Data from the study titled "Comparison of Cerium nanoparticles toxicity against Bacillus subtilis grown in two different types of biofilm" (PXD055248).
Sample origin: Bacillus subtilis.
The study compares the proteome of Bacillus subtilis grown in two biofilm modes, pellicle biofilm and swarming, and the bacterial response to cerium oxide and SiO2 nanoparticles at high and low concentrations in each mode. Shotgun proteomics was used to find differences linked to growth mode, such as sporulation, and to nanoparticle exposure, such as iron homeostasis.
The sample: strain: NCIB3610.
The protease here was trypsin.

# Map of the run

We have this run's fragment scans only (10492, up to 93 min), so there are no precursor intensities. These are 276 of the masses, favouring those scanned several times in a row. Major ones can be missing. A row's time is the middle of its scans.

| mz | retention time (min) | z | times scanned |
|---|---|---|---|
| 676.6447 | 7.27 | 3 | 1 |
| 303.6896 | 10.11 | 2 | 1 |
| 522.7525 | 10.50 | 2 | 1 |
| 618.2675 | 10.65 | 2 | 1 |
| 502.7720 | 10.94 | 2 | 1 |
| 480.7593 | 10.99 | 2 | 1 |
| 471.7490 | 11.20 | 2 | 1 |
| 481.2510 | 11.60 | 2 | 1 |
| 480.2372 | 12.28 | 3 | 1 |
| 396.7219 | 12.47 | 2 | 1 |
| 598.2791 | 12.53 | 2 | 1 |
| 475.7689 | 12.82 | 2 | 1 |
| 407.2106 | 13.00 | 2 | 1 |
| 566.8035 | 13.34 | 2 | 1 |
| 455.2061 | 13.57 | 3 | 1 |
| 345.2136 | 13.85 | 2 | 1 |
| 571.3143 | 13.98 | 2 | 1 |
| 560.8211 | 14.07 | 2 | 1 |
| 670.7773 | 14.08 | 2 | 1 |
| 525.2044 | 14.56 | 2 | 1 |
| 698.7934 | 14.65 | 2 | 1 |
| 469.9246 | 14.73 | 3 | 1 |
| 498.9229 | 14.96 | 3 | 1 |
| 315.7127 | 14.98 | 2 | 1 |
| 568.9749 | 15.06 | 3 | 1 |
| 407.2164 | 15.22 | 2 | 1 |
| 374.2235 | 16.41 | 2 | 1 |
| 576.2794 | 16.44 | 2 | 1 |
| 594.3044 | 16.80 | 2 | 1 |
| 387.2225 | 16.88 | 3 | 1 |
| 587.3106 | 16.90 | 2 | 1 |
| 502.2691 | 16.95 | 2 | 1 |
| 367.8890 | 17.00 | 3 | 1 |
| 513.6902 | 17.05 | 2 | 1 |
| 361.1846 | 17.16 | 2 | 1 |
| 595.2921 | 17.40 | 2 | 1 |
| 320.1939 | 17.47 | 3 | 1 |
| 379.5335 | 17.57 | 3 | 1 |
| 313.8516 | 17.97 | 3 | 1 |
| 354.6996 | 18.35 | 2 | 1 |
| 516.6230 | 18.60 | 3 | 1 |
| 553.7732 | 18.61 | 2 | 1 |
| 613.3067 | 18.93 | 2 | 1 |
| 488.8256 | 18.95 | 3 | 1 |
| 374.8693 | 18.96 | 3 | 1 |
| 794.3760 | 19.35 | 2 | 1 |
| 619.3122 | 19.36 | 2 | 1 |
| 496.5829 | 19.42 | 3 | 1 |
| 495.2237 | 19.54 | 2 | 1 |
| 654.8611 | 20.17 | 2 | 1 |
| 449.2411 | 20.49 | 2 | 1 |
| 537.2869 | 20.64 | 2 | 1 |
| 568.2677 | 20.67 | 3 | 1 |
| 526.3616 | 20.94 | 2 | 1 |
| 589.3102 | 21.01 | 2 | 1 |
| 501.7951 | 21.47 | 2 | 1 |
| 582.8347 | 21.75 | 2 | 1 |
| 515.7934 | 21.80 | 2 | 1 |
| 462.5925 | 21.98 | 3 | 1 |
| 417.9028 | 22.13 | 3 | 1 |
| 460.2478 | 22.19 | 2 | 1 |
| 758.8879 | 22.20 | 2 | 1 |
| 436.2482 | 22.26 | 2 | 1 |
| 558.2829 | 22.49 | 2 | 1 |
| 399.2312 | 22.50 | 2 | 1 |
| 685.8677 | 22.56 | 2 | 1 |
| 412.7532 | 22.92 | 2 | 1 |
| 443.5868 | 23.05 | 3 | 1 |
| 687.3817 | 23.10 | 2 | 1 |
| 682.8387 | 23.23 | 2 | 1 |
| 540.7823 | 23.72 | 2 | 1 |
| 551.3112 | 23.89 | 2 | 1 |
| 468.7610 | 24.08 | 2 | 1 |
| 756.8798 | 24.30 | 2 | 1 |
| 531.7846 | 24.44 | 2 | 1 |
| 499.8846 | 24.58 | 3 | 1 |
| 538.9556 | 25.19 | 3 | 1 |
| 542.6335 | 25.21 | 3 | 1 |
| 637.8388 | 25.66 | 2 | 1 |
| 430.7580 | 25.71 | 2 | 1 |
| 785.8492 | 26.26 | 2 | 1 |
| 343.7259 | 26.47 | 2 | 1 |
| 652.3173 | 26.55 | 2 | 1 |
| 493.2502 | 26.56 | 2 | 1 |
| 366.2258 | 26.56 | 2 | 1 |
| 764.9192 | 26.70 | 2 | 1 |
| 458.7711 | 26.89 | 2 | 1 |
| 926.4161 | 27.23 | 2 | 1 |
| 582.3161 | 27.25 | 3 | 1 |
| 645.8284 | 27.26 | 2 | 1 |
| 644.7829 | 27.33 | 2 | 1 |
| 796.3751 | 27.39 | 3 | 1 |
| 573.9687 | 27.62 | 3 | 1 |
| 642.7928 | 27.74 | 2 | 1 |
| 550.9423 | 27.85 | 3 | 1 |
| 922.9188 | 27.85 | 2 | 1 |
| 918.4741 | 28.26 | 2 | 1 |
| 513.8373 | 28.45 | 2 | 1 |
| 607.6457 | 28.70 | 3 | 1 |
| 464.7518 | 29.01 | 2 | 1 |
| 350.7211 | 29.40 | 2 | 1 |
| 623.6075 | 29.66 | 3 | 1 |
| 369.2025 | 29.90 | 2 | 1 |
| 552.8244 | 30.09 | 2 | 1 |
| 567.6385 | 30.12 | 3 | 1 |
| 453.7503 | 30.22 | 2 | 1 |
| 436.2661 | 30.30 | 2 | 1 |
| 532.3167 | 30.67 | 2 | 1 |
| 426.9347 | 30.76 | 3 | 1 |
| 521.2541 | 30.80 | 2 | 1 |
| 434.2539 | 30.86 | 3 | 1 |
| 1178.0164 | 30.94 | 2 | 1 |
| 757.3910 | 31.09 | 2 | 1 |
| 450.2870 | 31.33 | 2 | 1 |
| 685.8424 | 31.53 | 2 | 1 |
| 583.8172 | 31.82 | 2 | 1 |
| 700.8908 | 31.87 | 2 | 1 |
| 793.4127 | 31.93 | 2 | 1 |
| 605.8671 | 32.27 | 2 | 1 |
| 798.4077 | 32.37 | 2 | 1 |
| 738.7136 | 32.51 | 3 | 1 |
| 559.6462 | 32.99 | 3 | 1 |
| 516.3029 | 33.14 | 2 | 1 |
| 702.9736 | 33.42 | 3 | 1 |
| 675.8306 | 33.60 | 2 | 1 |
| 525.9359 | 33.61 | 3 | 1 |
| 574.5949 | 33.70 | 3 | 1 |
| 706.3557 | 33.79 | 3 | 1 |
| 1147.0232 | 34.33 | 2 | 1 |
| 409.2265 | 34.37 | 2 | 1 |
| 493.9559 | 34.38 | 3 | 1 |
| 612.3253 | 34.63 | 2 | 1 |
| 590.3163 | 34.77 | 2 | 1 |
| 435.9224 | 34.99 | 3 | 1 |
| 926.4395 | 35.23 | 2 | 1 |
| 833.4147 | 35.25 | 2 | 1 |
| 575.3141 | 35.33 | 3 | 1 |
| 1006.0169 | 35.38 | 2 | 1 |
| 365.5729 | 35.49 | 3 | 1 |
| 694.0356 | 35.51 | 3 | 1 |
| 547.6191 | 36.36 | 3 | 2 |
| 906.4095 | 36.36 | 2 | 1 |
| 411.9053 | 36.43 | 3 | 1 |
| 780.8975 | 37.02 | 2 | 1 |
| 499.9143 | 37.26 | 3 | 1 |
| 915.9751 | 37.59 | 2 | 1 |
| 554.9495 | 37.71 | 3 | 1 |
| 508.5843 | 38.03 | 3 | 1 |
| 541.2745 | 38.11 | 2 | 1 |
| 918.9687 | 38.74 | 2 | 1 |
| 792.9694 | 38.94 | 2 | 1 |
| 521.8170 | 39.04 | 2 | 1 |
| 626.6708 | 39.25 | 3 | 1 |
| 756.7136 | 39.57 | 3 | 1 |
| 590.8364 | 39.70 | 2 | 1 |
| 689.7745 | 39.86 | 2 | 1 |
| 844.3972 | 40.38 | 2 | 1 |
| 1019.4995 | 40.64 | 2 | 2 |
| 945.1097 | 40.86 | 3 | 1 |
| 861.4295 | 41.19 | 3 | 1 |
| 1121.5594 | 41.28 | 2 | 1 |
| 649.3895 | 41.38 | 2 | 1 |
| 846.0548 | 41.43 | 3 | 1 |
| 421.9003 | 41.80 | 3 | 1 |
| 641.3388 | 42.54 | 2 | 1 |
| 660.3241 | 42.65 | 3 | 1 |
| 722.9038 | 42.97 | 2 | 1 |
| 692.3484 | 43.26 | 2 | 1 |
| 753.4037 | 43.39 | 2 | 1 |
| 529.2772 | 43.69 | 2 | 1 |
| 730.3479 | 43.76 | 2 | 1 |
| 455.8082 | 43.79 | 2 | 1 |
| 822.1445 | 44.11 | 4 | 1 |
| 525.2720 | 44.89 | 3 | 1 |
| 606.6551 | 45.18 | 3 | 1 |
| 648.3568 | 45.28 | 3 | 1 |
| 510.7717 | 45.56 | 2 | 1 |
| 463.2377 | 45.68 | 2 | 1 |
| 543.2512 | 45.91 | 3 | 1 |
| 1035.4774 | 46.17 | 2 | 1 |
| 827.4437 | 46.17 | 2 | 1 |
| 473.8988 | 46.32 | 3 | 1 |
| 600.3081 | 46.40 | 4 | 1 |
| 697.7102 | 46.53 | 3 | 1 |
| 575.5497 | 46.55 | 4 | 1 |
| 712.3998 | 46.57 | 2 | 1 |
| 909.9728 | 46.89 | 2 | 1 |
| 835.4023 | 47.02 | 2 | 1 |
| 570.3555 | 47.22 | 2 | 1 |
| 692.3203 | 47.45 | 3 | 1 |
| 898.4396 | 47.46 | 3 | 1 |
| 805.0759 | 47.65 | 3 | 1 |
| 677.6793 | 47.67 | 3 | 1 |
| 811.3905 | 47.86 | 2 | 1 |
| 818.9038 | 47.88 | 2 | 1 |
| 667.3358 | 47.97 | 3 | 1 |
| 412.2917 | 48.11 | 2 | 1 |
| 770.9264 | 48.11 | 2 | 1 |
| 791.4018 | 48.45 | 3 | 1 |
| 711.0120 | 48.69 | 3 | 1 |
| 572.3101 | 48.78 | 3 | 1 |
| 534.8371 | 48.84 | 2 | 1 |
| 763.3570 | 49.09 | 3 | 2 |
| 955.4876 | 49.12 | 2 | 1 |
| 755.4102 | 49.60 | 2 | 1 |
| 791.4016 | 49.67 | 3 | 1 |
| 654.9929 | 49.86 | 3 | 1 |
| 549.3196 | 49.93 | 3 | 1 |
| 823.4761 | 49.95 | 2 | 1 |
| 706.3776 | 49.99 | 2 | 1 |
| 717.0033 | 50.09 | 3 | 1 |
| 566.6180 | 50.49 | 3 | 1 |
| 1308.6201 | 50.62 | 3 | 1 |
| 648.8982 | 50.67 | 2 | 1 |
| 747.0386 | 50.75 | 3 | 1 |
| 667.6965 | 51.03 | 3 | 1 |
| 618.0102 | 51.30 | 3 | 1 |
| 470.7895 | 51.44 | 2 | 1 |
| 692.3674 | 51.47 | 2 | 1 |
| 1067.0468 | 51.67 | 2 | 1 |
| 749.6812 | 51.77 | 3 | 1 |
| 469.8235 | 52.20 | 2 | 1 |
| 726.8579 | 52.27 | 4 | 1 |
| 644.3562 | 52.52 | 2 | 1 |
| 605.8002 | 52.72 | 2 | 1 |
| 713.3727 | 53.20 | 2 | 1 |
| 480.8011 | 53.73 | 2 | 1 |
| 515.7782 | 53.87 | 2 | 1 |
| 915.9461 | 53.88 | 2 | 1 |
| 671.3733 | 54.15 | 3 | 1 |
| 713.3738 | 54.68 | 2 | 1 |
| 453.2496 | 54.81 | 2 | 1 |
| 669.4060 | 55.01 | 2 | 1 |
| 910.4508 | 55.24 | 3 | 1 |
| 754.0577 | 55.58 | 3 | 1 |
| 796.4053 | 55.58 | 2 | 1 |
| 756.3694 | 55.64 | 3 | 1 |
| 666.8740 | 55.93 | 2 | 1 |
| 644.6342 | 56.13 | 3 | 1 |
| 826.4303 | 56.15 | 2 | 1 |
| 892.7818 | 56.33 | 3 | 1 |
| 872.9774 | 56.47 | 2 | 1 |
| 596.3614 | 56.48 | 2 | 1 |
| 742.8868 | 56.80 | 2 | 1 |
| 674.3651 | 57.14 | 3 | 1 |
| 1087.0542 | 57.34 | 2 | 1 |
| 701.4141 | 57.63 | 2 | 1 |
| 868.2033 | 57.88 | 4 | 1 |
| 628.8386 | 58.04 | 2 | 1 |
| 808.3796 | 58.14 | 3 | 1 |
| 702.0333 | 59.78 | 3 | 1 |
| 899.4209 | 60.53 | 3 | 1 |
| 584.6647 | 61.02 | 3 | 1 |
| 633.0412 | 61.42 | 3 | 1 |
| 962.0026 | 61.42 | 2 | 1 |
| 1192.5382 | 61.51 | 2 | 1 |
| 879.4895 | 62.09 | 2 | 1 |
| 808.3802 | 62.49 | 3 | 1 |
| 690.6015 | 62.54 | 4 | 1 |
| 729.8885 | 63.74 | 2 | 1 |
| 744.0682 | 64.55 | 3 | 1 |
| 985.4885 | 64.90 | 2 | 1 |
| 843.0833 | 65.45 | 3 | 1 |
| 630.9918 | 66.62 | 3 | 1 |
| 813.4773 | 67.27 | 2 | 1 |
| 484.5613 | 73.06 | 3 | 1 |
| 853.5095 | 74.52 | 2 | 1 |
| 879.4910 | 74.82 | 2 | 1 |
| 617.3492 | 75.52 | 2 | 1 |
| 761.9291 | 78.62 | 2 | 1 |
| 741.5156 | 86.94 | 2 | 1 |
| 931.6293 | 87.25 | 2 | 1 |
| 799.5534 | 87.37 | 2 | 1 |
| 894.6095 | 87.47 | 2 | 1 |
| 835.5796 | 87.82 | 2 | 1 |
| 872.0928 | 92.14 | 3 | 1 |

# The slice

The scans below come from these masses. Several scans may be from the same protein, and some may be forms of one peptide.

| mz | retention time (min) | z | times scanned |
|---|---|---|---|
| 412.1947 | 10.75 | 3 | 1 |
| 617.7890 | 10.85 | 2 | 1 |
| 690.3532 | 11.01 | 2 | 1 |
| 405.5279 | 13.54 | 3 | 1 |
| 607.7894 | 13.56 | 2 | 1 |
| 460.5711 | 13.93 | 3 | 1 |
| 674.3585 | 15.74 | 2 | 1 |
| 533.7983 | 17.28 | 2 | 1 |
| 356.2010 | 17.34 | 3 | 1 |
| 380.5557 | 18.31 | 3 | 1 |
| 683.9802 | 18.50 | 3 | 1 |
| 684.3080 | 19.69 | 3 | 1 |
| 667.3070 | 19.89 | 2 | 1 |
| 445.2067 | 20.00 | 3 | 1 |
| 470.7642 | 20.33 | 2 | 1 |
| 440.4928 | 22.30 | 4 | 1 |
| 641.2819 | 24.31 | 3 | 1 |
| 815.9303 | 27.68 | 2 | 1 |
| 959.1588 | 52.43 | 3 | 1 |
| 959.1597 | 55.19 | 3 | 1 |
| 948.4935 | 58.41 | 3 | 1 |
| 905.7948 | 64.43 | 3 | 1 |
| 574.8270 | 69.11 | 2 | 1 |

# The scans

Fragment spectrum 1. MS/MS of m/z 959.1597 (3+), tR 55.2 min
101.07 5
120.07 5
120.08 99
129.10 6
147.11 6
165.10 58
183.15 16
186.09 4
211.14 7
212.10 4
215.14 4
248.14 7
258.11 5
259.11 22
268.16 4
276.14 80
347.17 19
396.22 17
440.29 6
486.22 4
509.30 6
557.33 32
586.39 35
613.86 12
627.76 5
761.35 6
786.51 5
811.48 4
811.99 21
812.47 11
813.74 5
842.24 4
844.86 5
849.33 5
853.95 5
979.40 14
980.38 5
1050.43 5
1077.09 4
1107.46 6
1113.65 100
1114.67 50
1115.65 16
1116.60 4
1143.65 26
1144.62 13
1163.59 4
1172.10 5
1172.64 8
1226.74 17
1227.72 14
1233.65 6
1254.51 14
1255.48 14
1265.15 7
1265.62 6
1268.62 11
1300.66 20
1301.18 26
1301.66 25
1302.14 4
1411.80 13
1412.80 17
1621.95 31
Ion assignments: 101.07 = Imm-Q; 120.08 = Imm-F; 129.10 = y1-H2O; 147.11 = y1; 183.15 = internal-PL-CO; 186.09 = internal-GQ; 211.14 = internal-PL; 215.14 = internal-TL; 248.14 = a2; 258.11 = internal-AGE; 259.11 = b2-NH3; 268.16 = internal-PLG; 276.14 = b2; 347.17 = b3; 396.22 = internal-PLGQ; 440.29 = internal-PTLK; 557.33 = y10²⁺; 586.39 = y5; 613.86 = y11²⁺; 761.35 = b7; 786.51 = y7; 811.48 = y15²⁺; 1050.43 = b9; 1107.46 = b10; 1113.65 = y10; 1163.59 = y21-NH3²⁺; 1172.10 = y21²⁺; 1226.74 = y11; 1254.51 = b11; 1265.15 = y23²⁺; 1300.66 = y24²⁺; 1411.80 = y13; 1412.80 = y13 iso1; 1621.95 = y15
Peptide: FQAGELDW[Dioxidation]AGM[Oxidation]PLGQLPTESLPTLKK, probability 85%

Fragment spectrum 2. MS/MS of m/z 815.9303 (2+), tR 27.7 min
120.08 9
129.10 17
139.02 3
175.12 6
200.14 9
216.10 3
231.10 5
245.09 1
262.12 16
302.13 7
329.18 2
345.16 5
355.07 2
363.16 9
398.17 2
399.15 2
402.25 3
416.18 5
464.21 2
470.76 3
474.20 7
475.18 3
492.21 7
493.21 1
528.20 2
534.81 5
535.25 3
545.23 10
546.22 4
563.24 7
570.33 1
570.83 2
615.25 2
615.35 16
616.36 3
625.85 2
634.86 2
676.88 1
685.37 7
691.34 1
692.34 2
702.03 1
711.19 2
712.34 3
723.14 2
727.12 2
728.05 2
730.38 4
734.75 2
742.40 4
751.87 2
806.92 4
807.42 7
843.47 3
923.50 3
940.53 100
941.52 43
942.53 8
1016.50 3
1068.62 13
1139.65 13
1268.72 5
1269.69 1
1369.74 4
Ion assignments: 120.08 = Imm-F; 175.12 = y1; 200.14 = internal-AK; 216.10 = internal-NT; 231.10 = internal-TE; 245.09 = b2-NH3; 262.12 = b2; 302.13 = internal-TEA; 329.18 = internal-EAK; 345.16 = b3-H2O; 363.16 = b3; 402.25 = y3; 464.21 = a4; 470.76 = y8²⁺; 474.20 = b4-H2O; 475.18 = b4-NH3; 492.21 = b4; 534.81 = y9²⁺; 535.25 = a5; 545.23 = b5-H2O; 546.22 = b5-NH3; 563.24 = b5; 570.33 = y10²⁺; 615.35 = y5; 625.85 = y11-H2O²⁺; 634.86 = y11²⁺; 685.37 = y12²⁺; 691.34 = b6; 730.38 = y6; 742.40 = y13²⁺; 806.92 = parent-H2O²⁺; 807.42 = parent-NH3²⁺; 843.47 = y7; 923.50 = y8-NH3; 940.53 = y8; 1016.50 = b9; 1068.62 = y9; 1139.65 = y10; 1268.72 = y11; 1369.74 = y12
Peptide: FNTEAKPLDNVNIR, probability 99%

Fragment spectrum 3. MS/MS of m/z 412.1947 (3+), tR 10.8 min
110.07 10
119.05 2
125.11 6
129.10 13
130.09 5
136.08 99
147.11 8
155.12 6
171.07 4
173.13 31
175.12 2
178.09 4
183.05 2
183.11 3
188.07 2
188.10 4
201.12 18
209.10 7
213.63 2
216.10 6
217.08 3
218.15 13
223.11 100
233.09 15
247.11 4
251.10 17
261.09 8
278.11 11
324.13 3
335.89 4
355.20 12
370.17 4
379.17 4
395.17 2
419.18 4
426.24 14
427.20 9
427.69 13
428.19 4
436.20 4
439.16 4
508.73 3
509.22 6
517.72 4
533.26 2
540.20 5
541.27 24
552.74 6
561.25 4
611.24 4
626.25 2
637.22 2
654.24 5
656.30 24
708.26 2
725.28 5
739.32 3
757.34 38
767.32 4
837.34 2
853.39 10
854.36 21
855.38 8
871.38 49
Ion assignments: 110.07 = Imm-H; 129.10 = y1-H2O; 130.09 = y1-NH3; 136.08 = Imm-Y; 147.11 = y1; 173.13 = a2; 183.11 = b2-H2O; 188.10 = internal-NT-CO; 201.12 = b2; 209.10 = internal-AH; 213.63 = y4²⁺; 216.10 = internal-NT; 217.08 = internal-TD; 218.15 = y2; 223.11 = internal-SY-CO; 233.09 = internal-SY-H2O; 251.10 = internal-SY; 278.11 = internal-YN; 324.13 = internal-DAH; 355.20 = y3; 370.17 = y7-H2O²⁺; 426.24 = y4; 427.20 = y8-H2O²⁺; 427.69 = y8-NH3²⁺; 436.20 = y8²⁺; 439.16 = internal-DDAH; 508.73 = y9-H2O²⁺; 509.22 = b9²⁺; 517.72 = y9²⁺; 541.27 = y5; 552.74 = y10-NH3²⁺; 561.25 = y10²⁺; 656.30 = y6; 739.32 = y7-H2O; 757.34 = y7; 853.39 = y8-H2O; 854.36 = y8-NH3; 871.38 = y8
Peptide: LSYNTDDAHAK, probability 99%

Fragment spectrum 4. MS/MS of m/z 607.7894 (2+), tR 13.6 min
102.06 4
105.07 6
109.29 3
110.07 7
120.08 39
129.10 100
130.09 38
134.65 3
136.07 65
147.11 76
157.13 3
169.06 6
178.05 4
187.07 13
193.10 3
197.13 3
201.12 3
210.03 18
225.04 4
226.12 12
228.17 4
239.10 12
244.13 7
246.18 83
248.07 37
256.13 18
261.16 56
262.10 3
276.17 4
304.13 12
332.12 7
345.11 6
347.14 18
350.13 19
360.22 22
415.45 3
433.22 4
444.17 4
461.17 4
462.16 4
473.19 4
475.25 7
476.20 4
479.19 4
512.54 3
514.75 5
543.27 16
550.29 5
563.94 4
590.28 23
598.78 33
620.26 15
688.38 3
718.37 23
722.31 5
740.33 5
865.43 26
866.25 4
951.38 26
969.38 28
Ion assignments: 102.06 = a1; 120.08 = Imm-F; 129.10 = y1-H2O; 130.09 = y1-NH3; 136.07 = Imm-Y; 147.11 = y1; 169.06 = b2-H2O; 187.07 = b2; 228.17 = y2-H2O; 244.13 = internal-KD; 246.18 = y2; 276.17 = internal-FK; 332.12 = b3-H2O; 345.11 = internal-DND; 350.13 = b3; 433.22 = y7²⁺; 444.17 = internal-DNDV; 473.19 = internal-KDND; 475.25 = y4; 476.20 = b8-H2O²⁺; 479.19 = b4-H2O; 514.75 = y8²⁺; 543.27 = y9²⁺; 590.28 = y5; 598.78 = parent-H2O²⁺; 718.37 = y6; 722.31 = b6-H2O; 740.33 = b6; 865.43 = y7; 951.38 = b8-H2O; 969.38 = b8
Peptide: EGYFKDNDVK, probability 99%

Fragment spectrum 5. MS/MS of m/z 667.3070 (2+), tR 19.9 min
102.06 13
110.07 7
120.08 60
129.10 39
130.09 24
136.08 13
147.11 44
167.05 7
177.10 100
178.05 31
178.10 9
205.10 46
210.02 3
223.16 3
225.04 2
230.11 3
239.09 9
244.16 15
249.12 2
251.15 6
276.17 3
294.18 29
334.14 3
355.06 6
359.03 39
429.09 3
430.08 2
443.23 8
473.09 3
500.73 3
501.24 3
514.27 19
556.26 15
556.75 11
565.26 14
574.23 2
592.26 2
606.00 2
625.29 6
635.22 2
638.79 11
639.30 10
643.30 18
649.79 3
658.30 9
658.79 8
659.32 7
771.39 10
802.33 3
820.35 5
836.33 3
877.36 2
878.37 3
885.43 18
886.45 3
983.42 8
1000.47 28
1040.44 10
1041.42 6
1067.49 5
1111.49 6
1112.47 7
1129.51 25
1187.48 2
Ion assignments: 102.06 = Imm-E; 120.08 = Imm-F; 129.10 = y1-H2O; 130.09 = y1-NH3; 136.08 = Imm-Y; 147.11 = y1; 177.10 = a2; 178.10 = a2 iso1; 205.10 = b2; 276.17 = y2-H2O; 294.18 = y2; 334.14 = b3; 443.23 = y7²⁺; 500.73 = y8²⁺; 514.27 = y4; 556.26 = y9-H2O²⁺; 556.75 = y9-NH3²⁺; 565.26 = y9²⁺; 625.29 = y5-H2O; 638.79 = y10²⁺; 643.30 = y5; 658.30 = parent-H2O²⁺; 658.79 = parent-NH3²⁺; 771.39 = y6; 802.33 = b7-H2O; 820.35 = b7; 877.36 = b8; 885.43 = y7; 1000.47 = y8; 1040.44 = b9; 1111.49 = y9-H2O; 1112.47 = y9-NH3; 1129.51 = y9; 1187.48 = b10
Peptide: GFEDNKEGYFK, probability 99%

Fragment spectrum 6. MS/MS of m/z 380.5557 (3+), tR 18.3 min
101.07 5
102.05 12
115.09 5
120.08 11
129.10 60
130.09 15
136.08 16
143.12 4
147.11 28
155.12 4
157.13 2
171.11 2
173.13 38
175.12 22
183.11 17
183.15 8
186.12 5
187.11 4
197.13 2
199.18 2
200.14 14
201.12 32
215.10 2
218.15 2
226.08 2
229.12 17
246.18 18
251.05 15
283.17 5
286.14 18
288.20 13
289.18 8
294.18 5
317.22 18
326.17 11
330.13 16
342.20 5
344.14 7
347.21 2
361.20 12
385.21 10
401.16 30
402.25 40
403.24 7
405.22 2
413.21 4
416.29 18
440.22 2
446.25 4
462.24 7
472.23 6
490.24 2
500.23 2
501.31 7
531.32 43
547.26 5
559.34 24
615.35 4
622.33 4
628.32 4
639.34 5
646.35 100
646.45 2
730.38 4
Relative to scan 2, the neutral mass is about 491.20 Da lighter. The peaks in common include scan 2's y1, y3, y5 and y6. Moved by the same mass: scan 2's b6 to 200.14 (b2 here).
Ion assignments: 175.12 = y1; 183.11 = b2-NH3; 197.13 = b4-NH3²⁺; 200.14 = b2; 288.20 = y2; 361.20 = b7-NH3²⁺; 385.21 = y3-NH3; 402.25 = y3; 501.31 = y4; 615.35 = y5; 639.34 = b6; 730.38 = y6
Peptide: AKPLDNVNIR, probability 99%

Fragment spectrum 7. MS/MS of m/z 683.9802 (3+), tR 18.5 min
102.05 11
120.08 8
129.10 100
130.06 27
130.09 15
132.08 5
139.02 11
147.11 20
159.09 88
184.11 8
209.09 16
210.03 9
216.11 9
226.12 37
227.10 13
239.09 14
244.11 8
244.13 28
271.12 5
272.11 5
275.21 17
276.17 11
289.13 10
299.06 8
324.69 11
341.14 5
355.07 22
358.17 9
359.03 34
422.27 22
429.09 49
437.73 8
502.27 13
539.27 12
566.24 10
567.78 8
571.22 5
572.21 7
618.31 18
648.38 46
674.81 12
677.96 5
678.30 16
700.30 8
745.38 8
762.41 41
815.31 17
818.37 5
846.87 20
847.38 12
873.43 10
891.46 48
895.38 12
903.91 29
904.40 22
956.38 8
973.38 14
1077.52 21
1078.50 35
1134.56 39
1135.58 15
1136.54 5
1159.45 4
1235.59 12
Ion assignments: 102.05 = Imm-E; 120.08 = Imm-F; 129.10 = y1-H2O; 130.09 = y1-NH3; 147.11 = y1; 159.09 = Imm-W; 216.11 = internal-GW-CO; 226.12 = b2-H2O; 227.10 = b2-NH3; 244.11 = internal-GW; 244.13 = b2; 275.21 = y2; 276.17 = internal-FK; 324.69 = y5²⁺; 341.14 = b3-NH3; 358.17 = b3; 422.27 = y3; 502.27 = internal-PEFK; 539.27 = y8²⁺; 567.78 = y9²⁺; 571.22 = b11-H2O²⁺; 618.31 = y10²⁺; 648.38 = y5; 677.96 = parent-H2O³⁺; 678.30 = parent-NH3³⁺; 700.30 = b7; 745.38 = y6-NH3; 762.41 = y6; 815.31 = b8; 818.37 = y14²⁺; 846.87 = y15²⁺; 873.43 = y7-H2O; 891.46 = y7; 895.38 = y16-NH3²⁺; 903.91 = y16²⁺; 956.38 = b10-NH3; 973.38 = b10; 1077.52 = y8; 1134.56 = y9; 1159.45 = b11; 1235.59 = y10
Peptide: DKNGGNNDTGWENPEFKK, probability 99%

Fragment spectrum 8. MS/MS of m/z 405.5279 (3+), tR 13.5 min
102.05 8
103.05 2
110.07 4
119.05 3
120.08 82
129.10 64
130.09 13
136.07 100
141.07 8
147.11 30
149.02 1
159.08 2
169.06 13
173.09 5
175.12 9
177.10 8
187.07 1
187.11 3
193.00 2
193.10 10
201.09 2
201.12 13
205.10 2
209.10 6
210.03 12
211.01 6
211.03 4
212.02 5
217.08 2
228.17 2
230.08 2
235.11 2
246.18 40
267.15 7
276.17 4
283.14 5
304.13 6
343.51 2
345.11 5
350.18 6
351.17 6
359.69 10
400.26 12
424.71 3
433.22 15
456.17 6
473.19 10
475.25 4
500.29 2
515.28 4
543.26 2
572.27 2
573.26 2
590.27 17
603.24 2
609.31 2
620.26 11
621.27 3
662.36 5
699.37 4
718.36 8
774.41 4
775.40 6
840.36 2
Same neutral mass as scan 4, in a different charge state and at about the same time. Recurring here: scan 4's b2, y1, y2, y4, y5, y6, y7²⁺ and y9²⁺.
Ion assignments: 102.05 = a1; 120.08 = Imm-F; 129.10 = y1-H2O; 130.09 = y1-NH3; 136.07 = Imm-Y; 147.11 = y1; 159.08 = a2; 169.06 = b2-H2O; 187.07 = b2; 228.17 = y2-H2O; 230.08 = internal-DN; 246.18 = y2; 276.17 = internal-FK; 343.51 = y8³⁺; 351.17 = y6-NH3²⁺; 359.69 = y6²⁺; 424.71 = y7-NH3²⁺; 433.22 = y7²⁺; 473.19 = internal-KDND; 475.25 = y4; 543.26 = y9²⁺; 572.27 = y5-H2O; 573.26 = y5-NH3; 590.27 = y5; 718.36 = y6
Peptide: EGYFKDNDVK, probability 99%

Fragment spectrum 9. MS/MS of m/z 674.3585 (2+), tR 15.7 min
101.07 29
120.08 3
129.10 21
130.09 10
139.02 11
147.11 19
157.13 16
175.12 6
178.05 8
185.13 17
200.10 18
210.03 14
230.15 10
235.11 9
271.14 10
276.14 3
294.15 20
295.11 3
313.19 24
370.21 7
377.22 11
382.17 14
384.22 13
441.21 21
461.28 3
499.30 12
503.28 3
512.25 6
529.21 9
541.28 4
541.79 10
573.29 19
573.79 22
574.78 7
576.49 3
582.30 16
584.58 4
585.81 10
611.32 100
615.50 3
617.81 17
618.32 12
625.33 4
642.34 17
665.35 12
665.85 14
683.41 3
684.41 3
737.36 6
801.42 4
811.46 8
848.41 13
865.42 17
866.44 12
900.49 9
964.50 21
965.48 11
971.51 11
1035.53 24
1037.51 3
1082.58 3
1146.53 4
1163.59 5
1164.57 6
Ion assignments: 101.07 = Imm-Q; 129.10 = y1-H2O; 130.09 = y1-NH3; 147.11 = y1; 157.13 = a2; 185.13 = b2; 271.14 = internal-AQA; 313.19 = b3; 370.21 = internal-AQAV; 384.22 = b4; 461.28 = y3; 573.29 = y9-H2O²⁺; 573.79 = y9-NH3²⁺; 582.30 = y9²⁺; 617.81 = y10²⁺; 665.35 = parent-H2O²⁺; 665.85 = parent-NH3²⁺; 737.36 = y5; 801.42 = y6-CH4SO; 848.41 = y6-NH3; 865.42 = y6; 900.49 = y7-CH4SO; 964.50 = y7; 1035.53 = y8; 1163.59 = y9
Peptide: IAQAVQEM[Oxidation]WKK, probability 50%; else LAQAVQEM[Oxidation]WKK, probability 50%
These differ only by I and L, which have the same mass.

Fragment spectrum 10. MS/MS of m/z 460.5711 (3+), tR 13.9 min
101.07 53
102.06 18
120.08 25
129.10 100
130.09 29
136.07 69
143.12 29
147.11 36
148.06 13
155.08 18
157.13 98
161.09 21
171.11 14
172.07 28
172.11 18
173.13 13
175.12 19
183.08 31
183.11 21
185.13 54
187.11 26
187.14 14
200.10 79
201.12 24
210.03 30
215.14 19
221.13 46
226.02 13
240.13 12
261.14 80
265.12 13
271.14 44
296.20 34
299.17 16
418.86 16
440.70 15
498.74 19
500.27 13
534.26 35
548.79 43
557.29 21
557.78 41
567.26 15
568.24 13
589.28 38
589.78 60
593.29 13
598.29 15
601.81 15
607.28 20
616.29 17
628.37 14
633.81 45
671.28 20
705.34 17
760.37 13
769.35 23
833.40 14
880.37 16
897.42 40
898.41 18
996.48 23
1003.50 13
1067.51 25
Ion assignments: 101.07 = Imm-Q; 102.06 = Imm-E; 129.10 = y1-H2O; 130.09 = y1-NH3; 147.11 = y1; 157.13 = a2; 185.13 = b2; 271.14 = internal-AQA; 299.17 = internal-QAV; 440.70 = y6-NH3²⁺; 498.74 = y7²⁺; 534.26 = y8²⁺; 589.28 = y9-H2O²⁺; 589.78 = y9-NH3²⁺; 598.29 = y9²⁺; 601.81 = y10-CH4SO²⁺; 633.81 = y10²⁺; 769.35 = y5; 880.37 = y6-NH3; 897.42 = y6; 996.48 = y7; 1067.51 = y8
Peptide: IAQAVQEM[Oxidation]W[Dioxidation]KK, probability 70%; else LAQAVQEM[Oxidation]W[Dioxidation]KK, probability 15%
These differ only by I and L, which have the same mass.

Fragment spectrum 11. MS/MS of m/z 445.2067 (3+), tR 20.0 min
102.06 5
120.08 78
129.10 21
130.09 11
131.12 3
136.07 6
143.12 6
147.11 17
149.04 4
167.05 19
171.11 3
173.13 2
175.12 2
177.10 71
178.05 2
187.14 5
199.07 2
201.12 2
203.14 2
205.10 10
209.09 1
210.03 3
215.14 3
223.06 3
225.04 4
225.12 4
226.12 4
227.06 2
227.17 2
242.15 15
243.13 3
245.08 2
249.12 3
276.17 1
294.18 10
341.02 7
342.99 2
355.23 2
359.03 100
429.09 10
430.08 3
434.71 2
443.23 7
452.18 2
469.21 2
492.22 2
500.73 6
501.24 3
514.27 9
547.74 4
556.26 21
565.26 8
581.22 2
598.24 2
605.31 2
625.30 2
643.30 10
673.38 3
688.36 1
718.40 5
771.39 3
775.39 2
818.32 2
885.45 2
Same neutral mass as scan 5, at another charge and at about the same time. The peaks in common include scan 5's y2, y4, y5, y6, y7, y7²⁺, y8²⁺ and y9²⁺.
Ion assignments: 102.06 = Imm-E; 120.08 = Imm-F; 129.10 = y1-H2O; 130.09 = y1-NH3; 136.07 = Imm-Y; 147.11 = y1; 177.10 = a2; 205.10 = b2; 227.06 = internal-ED-H2O; 245.08 = internal-ED; 249.12 = y4-NH3²⁺; 276.17 = y2-H2O; 294.18 = y2; 434.71 = y7-NH3²⁺; 443.23 = y7²⁺; 492.22 = y8-NH3²⁺; 500.73 = y8²⁺; 514.27 = y4; 556.26 = y9-H2O²⁺; 565.26 = y9²⁺; 625.30 = y5-H2O; 643.30 = y5; 771.39 = y6; 885.45 = y7
Peptide: GFEDNKEGYFK, probability 99%

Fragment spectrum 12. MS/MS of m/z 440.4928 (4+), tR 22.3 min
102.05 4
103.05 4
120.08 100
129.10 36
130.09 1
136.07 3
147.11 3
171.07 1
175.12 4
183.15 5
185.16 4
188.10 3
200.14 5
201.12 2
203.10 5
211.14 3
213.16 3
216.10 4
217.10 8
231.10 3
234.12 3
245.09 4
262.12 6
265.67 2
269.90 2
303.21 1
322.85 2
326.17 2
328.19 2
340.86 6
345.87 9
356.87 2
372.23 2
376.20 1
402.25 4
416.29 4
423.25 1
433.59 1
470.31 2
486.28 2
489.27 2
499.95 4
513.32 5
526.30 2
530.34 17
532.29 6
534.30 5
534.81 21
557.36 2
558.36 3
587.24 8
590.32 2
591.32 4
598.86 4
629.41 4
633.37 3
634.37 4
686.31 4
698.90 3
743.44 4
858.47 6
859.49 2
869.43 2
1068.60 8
Relative to scan 2, the neutral mass is about 128.10 Da heavier. Shared peaks include that scan's b2. Shifted by that mass: scan 2's y1 to 303.21 (y2 here), y3 to 530.34 (y4 here), y5 to 743.44 (y6 here), y6 to 858.47 (y7 here), y8 to 1068.60 (y9 here).
Ion assignments: 102.05 = Imm-E; 120.08 = Imm-F; 129.10 = y1-H2O; 130.09 = y1-NH3; 147.11 = y1; 183.15 = internal-PL-CO; 188.10 = internal-NT-CO; 200.14 = y3-NH3²⁺; 203.10 = internal-TE-CO; 211.14 = internal-PL; 216.10 = internal-NT; 231.10 = internal-TE; 234.12 = a2; 245.09 = b2-NH3; 262.12 = b2; 265.67 = y4²⁺; 303.21 = y2; 326.17 = internal-PLD; 356.87 = y9³⁺; 372.23 = y6²⁺; 416.29 = y3; 423.25 = y11³⁺; 486.28 = y8²⁺; 499.95 = y13³⁺; 513.32 = y4-NH3; 526.30 = y9-NH3²⁺; 530.34 = y4; 534.81 = y9²⁺; 598.86 = y10²⁺; 629.41 = y5; 634.37 = y11²⁺; 698.90 = y12²⁺; 743.44 = y6; 858.47 = y7; 1068.60 = y9
Peptide: FNTEAKPLDNVNIRK, probability 99%

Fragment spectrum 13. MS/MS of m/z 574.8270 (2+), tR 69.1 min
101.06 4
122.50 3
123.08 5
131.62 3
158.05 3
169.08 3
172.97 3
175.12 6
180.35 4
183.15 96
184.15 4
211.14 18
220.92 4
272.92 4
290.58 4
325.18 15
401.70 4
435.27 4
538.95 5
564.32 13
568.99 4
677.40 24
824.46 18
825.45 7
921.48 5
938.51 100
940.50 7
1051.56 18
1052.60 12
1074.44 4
Ion assignments: 175.12 = y1; 183.15 = a2; 184.15 = a2 iso1; 211.14 = b2; 325.18 = b3; 435.27 = y3; 564.32 = y4; 677.40 = y5; 824.46 = y6; 921.48 = y7-NH3; 938.51 = y7
Peptide: PINFLELFR, probability 99%

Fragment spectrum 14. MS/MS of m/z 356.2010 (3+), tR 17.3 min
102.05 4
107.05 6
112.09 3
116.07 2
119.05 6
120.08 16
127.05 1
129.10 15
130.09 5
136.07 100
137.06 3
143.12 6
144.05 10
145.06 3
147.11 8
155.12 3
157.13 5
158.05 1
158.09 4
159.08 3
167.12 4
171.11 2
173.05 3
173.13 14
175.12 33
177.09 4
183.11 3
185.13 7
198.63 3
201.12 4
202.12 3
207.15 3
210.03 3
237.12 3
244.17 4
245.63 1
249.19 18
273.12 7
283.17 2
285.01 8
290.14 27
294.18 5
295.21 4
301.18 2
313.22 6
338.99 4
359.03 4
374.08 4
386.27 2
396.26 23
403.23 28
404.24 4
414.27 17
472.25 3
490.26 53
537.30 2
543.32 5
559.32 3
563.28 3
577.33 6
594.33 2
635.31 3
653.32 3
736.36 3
Ion assignments: 112.09 = Imm-R-NH3; 136.07 = Imm-Y; 157.13 = internal-AL-CO; 158.09 = y1-NH3; 173.13 = internal-SL-CO; 175.12 = y1; 183.11 = b2-NH3; 185.13 = internal-AL; 198.63 = b4-H2O²⁺; 201.12 = internal-SL; 202.12 = y3²⁺; 237.12 = y4-NH3²⁺; 245.63 = y4²⁺; 273.12 = y2-NH3; 290.14 = y2; 295.21 = b3-H2O; 313.22 = b3; 396.26 = b4-H2O; 403.23 = y3; 414.27 = b4; 472.25 = y4-H2O; 490.26 = y4; 559.32 = b5-H2O; 577.33 = b5; 635.31 = y5-H2O; 653.32 = y5; 736.36 = y6-H2O
Peptide: KALTYSLDR, probability 99%

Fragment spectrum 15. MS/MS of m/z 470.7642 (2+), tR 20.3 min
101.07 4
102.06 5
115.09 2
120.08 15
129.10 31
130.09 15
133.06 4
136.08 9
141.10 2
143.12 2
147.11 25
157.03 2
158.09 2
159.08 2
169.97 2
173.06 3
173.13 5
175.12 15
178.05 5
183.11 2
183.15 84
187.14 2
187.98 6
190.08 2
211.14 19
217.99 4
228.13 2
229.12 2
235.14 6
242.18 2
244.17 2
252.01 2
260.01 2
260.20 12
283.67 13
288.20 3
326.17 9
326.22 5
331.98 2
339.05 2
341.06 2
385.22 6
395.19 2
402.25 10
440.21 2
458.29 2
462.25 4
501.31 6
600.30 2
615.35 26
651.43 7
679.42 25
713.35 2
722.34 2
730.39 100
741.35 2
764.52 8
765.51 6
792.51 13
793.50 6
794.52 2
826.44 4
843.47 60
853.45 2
Against scan 6, the neutral mass is about 199.13 Da lighter. The peaks in common include that scan's y1, y2, y3, y4, y5 and y6. Shifted by that mass: scan 6's b6 to 440.21 (b4 here).
Ion assignments: 158.09 = y1-NH3; 175.12 = y1; 183.15 = a2; 211.14 = b2; 228.13 = internal-NI; 229.12 = internal-LD; 288.20 = y2; 326.17 = b3; 385.22 = y3-NH3; 402.25 = y3; 440.21 = b4; 462.25 = parent-NH3²⁺; 501.31 = y4; 615.35 = y5; 713.35 = y6-NH3; 730.39 = y6; 826.44 = y7-NH3; 843.47 = y7
Peptide: PLDNVNIR, probability 99%

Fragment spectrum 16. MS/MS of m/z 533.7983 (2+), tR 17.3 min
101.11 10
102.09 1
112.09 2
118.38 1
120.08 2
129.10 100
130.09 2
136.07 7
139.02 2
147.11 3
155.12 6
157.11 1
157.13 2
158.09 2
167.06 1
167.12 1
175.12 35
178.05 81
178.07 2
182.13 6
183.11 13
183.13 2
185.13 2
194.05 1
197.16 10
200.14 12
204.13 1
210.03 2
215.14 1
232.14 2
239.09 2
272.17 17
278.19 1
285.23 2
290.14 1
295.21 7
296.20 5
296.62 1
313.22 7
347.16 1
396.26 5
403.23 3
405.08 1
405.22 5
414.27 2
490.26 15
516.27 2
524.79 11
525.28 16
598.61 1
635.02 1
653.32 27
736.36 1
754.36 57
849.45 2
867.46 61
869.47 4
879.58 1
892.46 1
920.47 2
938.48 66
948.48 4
Same neutral mass as scan 14, at another charge and at about the same time. Shared peaks include that scan's b3, b4, y1, y2, y3, y4 and y5.
Ion assignments: 101.11 = a1; 112.09 = Imm-R-NH3; 136.07 = Imm-Y; 157.11 = y1-H2O; 157.13 = internal-AL-CO; 158.09 = y1-NH3; 175.12 = y1; 182.13 = b2-H2O; 183.11 = b2-NH3; 185.13 = internal-AL; 200.14 = b2; 215.14 = internal-LT; 285.23 = a3; 290.14 = y2; 295.21 = b3-H2O; 296.20 = b3-NH3; 313.22 = b3; 396.26 = b4-H2O; 403.23 = y3; 414.27 = b4; 490.26 = y4; 524.79 = parent-H2O²⁺; 525.28 = parent-NH3²⁺; 653.32 = y5; 736.36 = y6-H2O; 754.36 = y6; 849.45 = y7-H2O; 867.46 = y7; 892.46 = b8; 920.47 = y8-H2O; 938.48 = y8
Peptide: KALTYSLDR, probability 99%

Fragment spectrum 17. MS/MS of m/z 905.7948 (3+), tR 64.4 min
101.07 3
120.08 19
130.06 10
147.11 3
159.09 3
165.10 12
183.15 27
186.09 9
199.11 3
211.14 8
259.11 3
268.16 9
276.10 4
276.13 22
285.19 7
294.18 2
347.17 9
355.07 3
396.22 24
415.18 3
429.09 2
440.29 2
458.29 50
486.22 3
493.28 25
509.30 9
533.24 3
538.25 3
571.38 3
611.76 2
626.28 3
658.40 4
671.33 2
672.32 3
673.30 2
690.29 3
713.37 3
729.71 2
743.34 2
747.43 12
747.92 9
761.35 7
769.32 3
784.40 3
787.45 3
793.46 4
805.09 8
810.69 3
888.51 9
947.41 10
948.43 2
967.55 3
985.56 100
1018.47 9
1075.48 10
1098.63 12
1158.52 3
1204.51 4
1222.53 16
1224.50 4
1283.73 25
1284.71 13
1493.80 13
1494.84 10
Relative to scan 1, the neutral mass is about 160.09 Da lighter. Shared peaks include that scan's b2, b3, b7 and y1.
Ion assignments: 101.07 = Imm-Q; 120.08 = Imm-F; 147.11 = y1; 159.09 = Imm-W; 183.15 = internal-PL-CO; 186.09 = internal-GQ; 199.11 = internal-PT; 211.14 = internal-PL; 259.11 = b2-NH3; 268.16 = internal-PLG; 276.13 = b2; 347.17 = b3; 396.22 = internal-PLGQ; 415.18 = internal-GELD; 440.29 = y4-H2O; 458.29 = y4; 493.28 = y9²⁺; 533.24 = b5; 571.38 = y5; 658.40 = y6; 743.34 = b7-H2O; 747.43 = y14²⁺; 761.35 = b7; 787.45 = y7; 888.51 = y8; 967.55 = y9-H2O; 985.56 = y9; 1018.47 = b9; 1075.48 = b10; 1098.63 = y10; 1158.52 = b11-CH4SO; 1204.51 = b11-H2O; 1222.53 = b11; 1283.73 = y12
Peptide: FQAGELDWAGM[Oxidation]PLGQLPTESLPTLK, probability 99%

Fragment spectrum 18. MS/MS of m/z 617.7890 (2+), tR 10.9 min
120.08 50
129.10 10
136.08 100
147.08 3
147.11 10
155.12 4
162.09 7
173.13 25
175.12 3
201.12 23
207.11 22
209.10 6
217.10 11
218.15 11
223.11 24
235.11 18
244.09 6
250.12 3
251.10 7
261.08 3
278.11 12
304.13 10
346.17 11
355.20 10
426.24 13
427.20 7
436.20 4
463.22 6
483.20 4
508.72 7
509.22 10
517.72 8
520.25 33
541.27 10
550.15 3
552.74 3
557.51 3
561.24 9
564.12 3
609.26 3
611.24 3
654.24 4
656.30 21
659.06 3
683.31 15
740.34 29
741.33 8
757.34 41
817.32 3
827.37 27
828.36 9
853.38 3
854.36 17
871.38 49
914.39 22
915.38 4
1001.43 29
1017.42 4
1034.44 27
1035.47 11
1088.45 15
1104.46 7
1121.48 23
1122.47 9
The same neutral mass as scan 3, at another charge and at about the same time. Recurring here: that scan's y4, y5, y6, y7, y8, y8²⁺, y9²⁺ and y10²⁺.
Ion assignments: 129.10 = y1-H2O; 136.08 = Imm-Y; 147.11 = y1; 173.13 = a2; 201.12 = b2; 209.10 = internal-AH; 218.15 = y2; 223.11 = internal-SY-CO; 250.12 = internal-YN-CO; 251.10 = internal-SY; 278.11 = internal-YN; 346.17 = b3-H2O; 355.20 = y3; 426.24 = y4; 427.20 = y8-H2O²⁺; 436.20 = y8²⁺; 508.72 = y9-H2O²⁺; 509.22 = b9²⁺; 517.72 = y9²⁺; 541.27 = y5; 552.74 = y10-NH3²⁺; 561.24 = y10²⁺; 656.30 = y6; 757.34 = y7; 853.38 = y8-H2O; 854.36 = y8-NH3; 871.38 = y8; 1017.42 = b9; 1034.44 = y9; 1088.45 = b10; 1104.46 = y10-NH3; 1121.48 = y10
Peptide: LSYNTDDAHAK, probability 99%
Probable second peptide in the scan: FSSSSGYGGGSSR, charge 2, m/z 618.27; its peaks: 175.12 = y1; 235.11 = b2; 463.22 = y5; 520.25 = y6; 683.31 = y7; 914.39 = y10; 1001.43 = y11

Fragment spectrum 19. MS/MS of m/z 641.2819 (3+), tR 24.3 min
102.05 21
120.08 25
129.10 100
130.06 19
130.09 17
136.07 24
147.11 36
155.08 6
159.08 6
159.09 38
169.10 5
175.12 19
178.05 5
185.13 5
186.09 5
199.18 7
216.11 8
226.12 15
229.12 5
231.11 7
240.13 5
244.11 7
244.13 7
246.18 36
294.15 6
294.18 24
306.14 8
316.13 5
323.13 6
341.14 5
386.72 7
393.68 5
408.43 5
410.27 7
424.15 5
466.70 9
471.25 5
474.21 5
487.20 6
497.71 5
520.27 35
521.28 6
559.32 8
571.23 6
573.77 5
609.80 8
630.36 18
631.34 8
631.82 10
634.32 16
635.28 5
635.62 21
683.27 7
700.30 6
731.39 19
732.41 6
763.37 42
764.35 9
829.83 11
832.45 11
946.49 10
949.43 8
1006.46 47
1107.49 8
Compared with scan 7, this peptide measures about 128.09 Da lighter. The peaks in common include scan 7's b2, b7 and y1. Moved by the same mass: that scan's y3 to 294.18 (y2 here), y5 to 520.27 (y4 here), y6 to 634.32 (y5 here), y7 to 763.37 (y6 here), y8 to 949.43 (y7 here).
Ion assignments: 102.05 = Imm-E; 120.08 = Imm-F; 129.10 = y1-H2O; 130.09 = y1-NH3; 147.11 = y1; 159.09 = Imm-W; 216.11 = internal-GW-CO; 226.12 = b2-H2O; 244.11 = internal-GW; 244.13 = b2; 294.18 = y2; 316.13 = internal-WE; 341.14 = b3-NH3; 466.70 = y7-NH3²⁺; 487.20 = b10²⁺; 520.27 = y4; 571.23 = b11-H2O²⁺; 634.32 = y5; 635.28 = parent-H2O³⁺; 635.62 = parent-NH3³⁺; 683.27 = b7-NH3; 700.30 = b7; 763.37 = y6; 949.43 = y7; 1006.46 = y8; 1107.49 = y9
Peptide: DKNGGNNDTGWENPEFK, probability 99%

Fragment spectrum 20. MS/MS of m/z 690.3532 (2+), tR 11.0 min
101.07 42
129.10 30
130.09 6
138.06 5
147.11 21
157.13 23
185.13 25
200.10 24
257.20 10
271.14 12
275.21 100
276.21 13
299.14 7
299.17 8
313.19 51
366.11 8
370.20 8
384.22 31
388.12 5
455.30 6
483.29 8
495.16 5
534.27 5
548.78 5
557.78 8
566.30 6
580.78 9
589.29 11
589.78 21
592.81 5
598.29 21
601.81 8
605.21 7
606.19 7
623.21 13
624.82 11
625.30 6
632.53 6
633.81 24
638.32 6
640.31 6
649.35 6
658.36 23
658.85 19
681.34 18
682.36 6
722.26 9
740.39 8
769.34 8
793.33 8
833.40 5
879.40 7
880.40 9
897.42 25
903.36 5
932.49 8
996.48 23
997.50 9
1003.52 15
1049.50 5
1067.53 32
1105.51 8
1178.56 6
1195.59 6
Ion assignments: 101.07 = Imm-Q; 129.10 = y1-H2O; 130.09 = y1-NH3; 147.11 = y1; 157.13 = a2; 185.13 = b2; 200.10 = internal-AQ; 257.20 = y2-H2O; 271.14 = internal-AQA; 275.21 = y2; 299.17 = internal-QAV; 313.19 = b3; 366.11 = internal-M[Oxidation]W[Dioxidation]; 384.22 = b4; 483.29 = b5; 495.16 = internal-EM[Oxidation]W[Dioxidation]; 534.27 = y8²⁺; 566.30 = y9-CH4SO²⁺; 589.29 = y9-H2O²⁺; 589.78 = y9-NH3²⁺; 598.29 = y9²⁺; 601.81 = y10-CH4SO²⁺; 623.21 = internal-QEM[Oxidation]W[Dioxidation]; 624.82 = y10-H2O²⁺; 625.30 = y10-NH3²⁺; 633.81 = y10²⁺; 640.31 = y4; 681.34 = parent-H2O²⁺; 740.39 = b7; 879.40 = y6-H2O; 880.40 = y6-NH3; 897.42 = y6; 932.49 = y7-CH4SO; 996.48 = y7; 1003.52 = y8-CH4SO; 1049.50 = y8-H2O; 1067.53 = y8; 1105.51 = b9; 1178.56 = y9-NH3; 1195.59 = y9
Peptide: IAQAVQEM[Oxidation]W[Dioxidation]KK, probability 70%; else LAQAVQEM[Oxidation]W[Dioxidation]KK, probability 20%
These differ only by I and L, which have the same mass.

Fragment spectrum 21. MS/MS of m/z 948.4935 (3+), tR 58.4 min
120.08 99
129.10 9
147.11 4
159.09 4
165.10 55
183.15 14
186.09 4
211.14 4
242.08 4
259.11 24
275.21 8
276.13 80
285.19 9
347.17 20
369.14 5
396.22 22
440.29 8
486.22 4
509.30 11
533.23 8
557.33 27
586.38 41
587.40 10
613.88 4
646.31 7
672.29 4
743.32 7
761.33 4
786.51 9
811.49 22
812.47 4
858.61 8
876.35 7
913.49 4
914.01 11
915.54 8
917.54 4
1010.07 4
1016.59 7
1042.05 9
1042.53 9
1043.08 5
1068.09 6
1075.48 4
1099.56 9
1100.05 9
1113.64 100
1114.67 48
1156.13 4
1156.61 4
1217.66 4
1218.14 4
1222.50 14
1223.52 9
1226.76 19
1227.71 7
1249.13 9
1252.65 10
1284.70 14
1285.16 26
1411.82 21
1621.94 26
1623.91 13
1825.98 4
Relative to scan 1, this peptide measures about 32.00 Da lighter. Shared peaks include scan 1's y7, y10, y10²⁺, y11, y11²⁺, y13, y15 and y15²⁺. Moved by the same mass, divided by the ion's charge: that scan's b10 to 1075.48, b11 to 1222.50, y21²⁺ to 1156.13, y23²⁺ to 1249.13.
Ion assignments: 120.08 = Imm-F; 129.10 = y1-H2O; 147.11 = y1; 159.09 = Imm-W; 183.15 = internal-PL-CO; 186.09 = internal-GQ; 211.14 = internal-PL; 259.11 = b2-NH3; 275.21 = y2; 276.13 = b2; 285.19 = y5-NH3²⁺; 347.17 = b3; 396.22 = internal-PLGQ; 440.29 = internal-PTLK; 509.30 = internal-PLGQL; 533.23 = b5; 557.33 = y10²⁺; 586.38 = y5; 613.88 = y11²⁺; 646.31 = b6; 743.32 = b7-H2O; 761.33 = b7; 786.51 = y7; 811.49 = y15²⁺; 913.49 = y17²⁺; 915.54 = y8; 1016.59 = y9; 1042.05 = y19²⁺; 1075.48 = b10; 1099.56 = y20²⁺; 1113.64 = y10; 1156.13 = y21²⁺; 1222.50 = b11; 1226.76 = y11; 1249.13 = y23²⁺; 1411.82 = y13; 1621.94 = y15; 1825.98 = y17
Peptide: FQAGELDWAGM[Oxidation]PLGQLPTESLPTLKK, probability 99%

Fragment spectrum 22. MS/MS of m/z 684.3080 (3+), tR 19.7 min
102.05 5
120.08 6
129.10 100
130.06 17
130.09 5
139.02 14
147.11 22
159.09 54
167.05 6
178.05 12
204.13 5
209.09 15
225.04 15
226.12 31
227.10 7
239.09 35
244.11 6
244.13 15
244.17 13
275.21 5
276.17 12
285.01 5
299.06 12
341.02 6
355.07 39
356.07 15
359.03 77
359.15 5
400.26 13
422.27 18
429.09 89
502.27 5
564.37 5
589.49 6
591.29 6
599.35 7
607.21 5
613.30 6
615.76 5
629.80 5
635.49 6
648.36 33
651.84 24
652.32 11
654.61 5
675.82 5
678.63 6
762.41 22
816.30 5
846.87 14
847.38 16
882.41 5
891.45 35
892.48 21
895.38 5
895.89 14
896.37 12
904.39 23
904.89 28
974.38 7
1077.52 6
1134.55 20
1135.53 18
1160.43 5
Ion assignments: 102.05 = Imm-E; 120.08 = Imm-F; 129.10 = y1-H2O; 130.09 = y1-NH3; 147.11 = y1; 159.09 = Imm-W; 226.12 = b2-H2O; 227.10 = b2-NH3; 244.13 = b2; 275.21 = y2; 359.15 = b3; 422.27 = y3; 502.27 = internal-PEFK; 648.36 = y5; 675.82 = y11²⁺; 678.63 = parent-NH3³⁺; 762.41 = y6; 816.30 = b8; 846.87 = y15²⁺; 891.45 = y7; 895.38 = y16-H2O²⁺; 895.89 = y16-NH3²⁺; 904.39 = y16²⁺; 904.89 = y16²⁺ iso1; 974.38 = b10; 1077.52 = y8; 1134.55 = y9
Peptide: DKDGGNNDTGWENPEFKK, probability 99%

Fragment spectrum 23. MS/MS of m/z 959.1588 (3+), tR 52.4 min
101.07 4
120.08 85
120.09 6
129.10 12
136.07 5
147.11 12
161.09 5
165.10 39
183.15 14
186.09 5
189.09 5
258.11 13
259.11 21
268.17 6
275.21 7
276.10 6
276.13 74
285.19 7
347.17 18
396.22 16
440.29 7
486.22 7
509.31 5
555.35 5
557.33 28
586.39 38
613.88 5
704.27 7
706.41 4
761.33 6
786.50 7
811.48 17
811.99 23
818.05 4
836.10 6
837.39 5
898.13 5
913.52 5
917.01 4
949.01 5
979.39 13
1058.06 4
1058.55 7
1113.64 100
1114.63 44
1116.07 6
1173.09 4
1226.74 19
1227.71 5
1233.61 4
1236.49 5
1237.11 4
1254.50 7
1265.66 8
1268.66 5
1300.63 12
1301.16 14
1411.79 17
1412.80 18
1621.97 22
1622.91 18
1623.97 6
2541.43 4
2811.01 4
The same precursor as scan 1, but 3 min earlier. Recurring here: that scan's y7, y10, y10²⁺, y11, y11²⁺, y13, y15 and y15²⁺.
Ion assignments: 101.07 = Imm-Q; 120.08 = Imm-F; 129.10 = y1-H2O; 147.11 = y1; 258.11 = internal-AGE; 259.11 = b2-NH3; 268.17 = internal-PLG; 275.21 = y2; 276.13 = b2; 285.19 = y5-NH3²⁺; 347.17 = b3; 396.22 = internal-PLGQ; 440.29 = internal-PTLK; 557.33 = y10²⁺; 586.39 = y5; 613.88 = y11²⁺; 706.41 = y13²⁺; 786.50 = y7; 811.48 = y15²⁺; 811.99 = y15²⁺ iso1; 913.52 = y17²⁺; 949.01 = y18²⁺; 1058.06 = y19²⁺; 1113.64 = y10; 1226.74 = y11; 1236.49 = b11-H2O; 1254.50 = b11; 1411.79 = y13; 1412.80 = y13 iso1; 1621.97 = y15
Peptide: FQAGELDW[Dioxidation]AGM[Oxidation]PLGQLPTESLPTLKK, probability 90%

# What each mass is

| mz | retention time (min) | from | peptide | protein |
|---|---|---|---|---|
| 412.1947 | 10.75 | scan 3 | LSYNTDDAHAK | oppA |
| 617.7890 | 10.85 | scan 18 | LSYNTDDAHAK | oppA |
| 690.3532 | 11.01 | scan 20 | IAQAVQEM[Oxidation]W[Dioxidation]KK (I or L uncertain) | oppA |
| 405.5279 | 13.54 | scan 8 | EGYFKDNDVK | oppA |
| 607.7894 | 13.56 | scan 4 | EGYFKDNDVK | oppA |
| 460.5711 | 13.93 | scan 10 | IAQAVQEM[Oxidation]W[Dioxidation]KK (I or L uncertain) | oppA |
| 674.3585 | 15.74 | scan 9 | IAQAVQEM[Oxidation]WKK (I or L uncertain) | oppA |
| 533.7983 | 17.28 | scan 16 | KALTYSLDR | oppA |
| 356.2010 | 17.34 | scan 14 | KALTYSLDR | oppA |
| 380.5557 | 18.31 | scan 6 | AKPLDNVNIR | oppA |
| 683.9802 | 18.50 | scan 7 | DKNGGNNDTGWENPEFKK | oppA |
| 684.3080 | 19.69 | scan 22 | DKDGGNNDTGWENPEFKK | oppA (or a close relative) |
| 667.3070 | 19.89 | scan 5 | GFEDNKEGYFK | oppA |
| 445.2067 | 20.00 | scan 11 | GFEDNKEGYFK | oppA |
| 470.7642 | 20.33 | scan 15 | PLDNVNIR | oppA |
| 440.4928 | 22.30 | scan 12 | FNTEAKPLDNVNIRK | oppA |
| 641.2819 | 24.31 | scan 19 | DKNGGNNDTGWENPEFK | oppA |
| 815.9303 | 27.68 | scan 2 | FNTEAKPLDNVNIR | oppA |
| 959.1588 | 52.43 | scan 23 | FQAGELDW[Dioxidation]AGM[Oxidation]PLGQLPTESLPTLKK | oppA |
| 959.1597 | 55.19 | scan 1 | FQAGELDW[Dioxidation]AGM[Oxidation]PLGQLPTESLPTLKK | oppA |
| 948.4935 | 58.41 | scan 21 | FQAGELDWAGM[Oxidation]PLGQLPTESLPTLKK | oppA |
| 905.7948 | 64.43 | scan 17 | FQAGELDWAGM[Oxidation]PLGQLPTESLPTLK | oppA |
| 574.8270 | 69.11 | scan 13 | PINFLELFR | oppA |

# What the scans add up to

- Scans 1, 2, 3, 4, 5, 6, 7, 8, 9, 10, 11, 12, 13, 14, 15, 16, 17, 18, 19, 20, 21, 22 and 23: 15 peptides of Oligopeptide-binding protein OppA (oppA, P24141). These scans cover residues 263-288, 305-327, 352-367, 393-414 and 453-479 of its 545 residues. 1 of the peptides could also come from a close relative.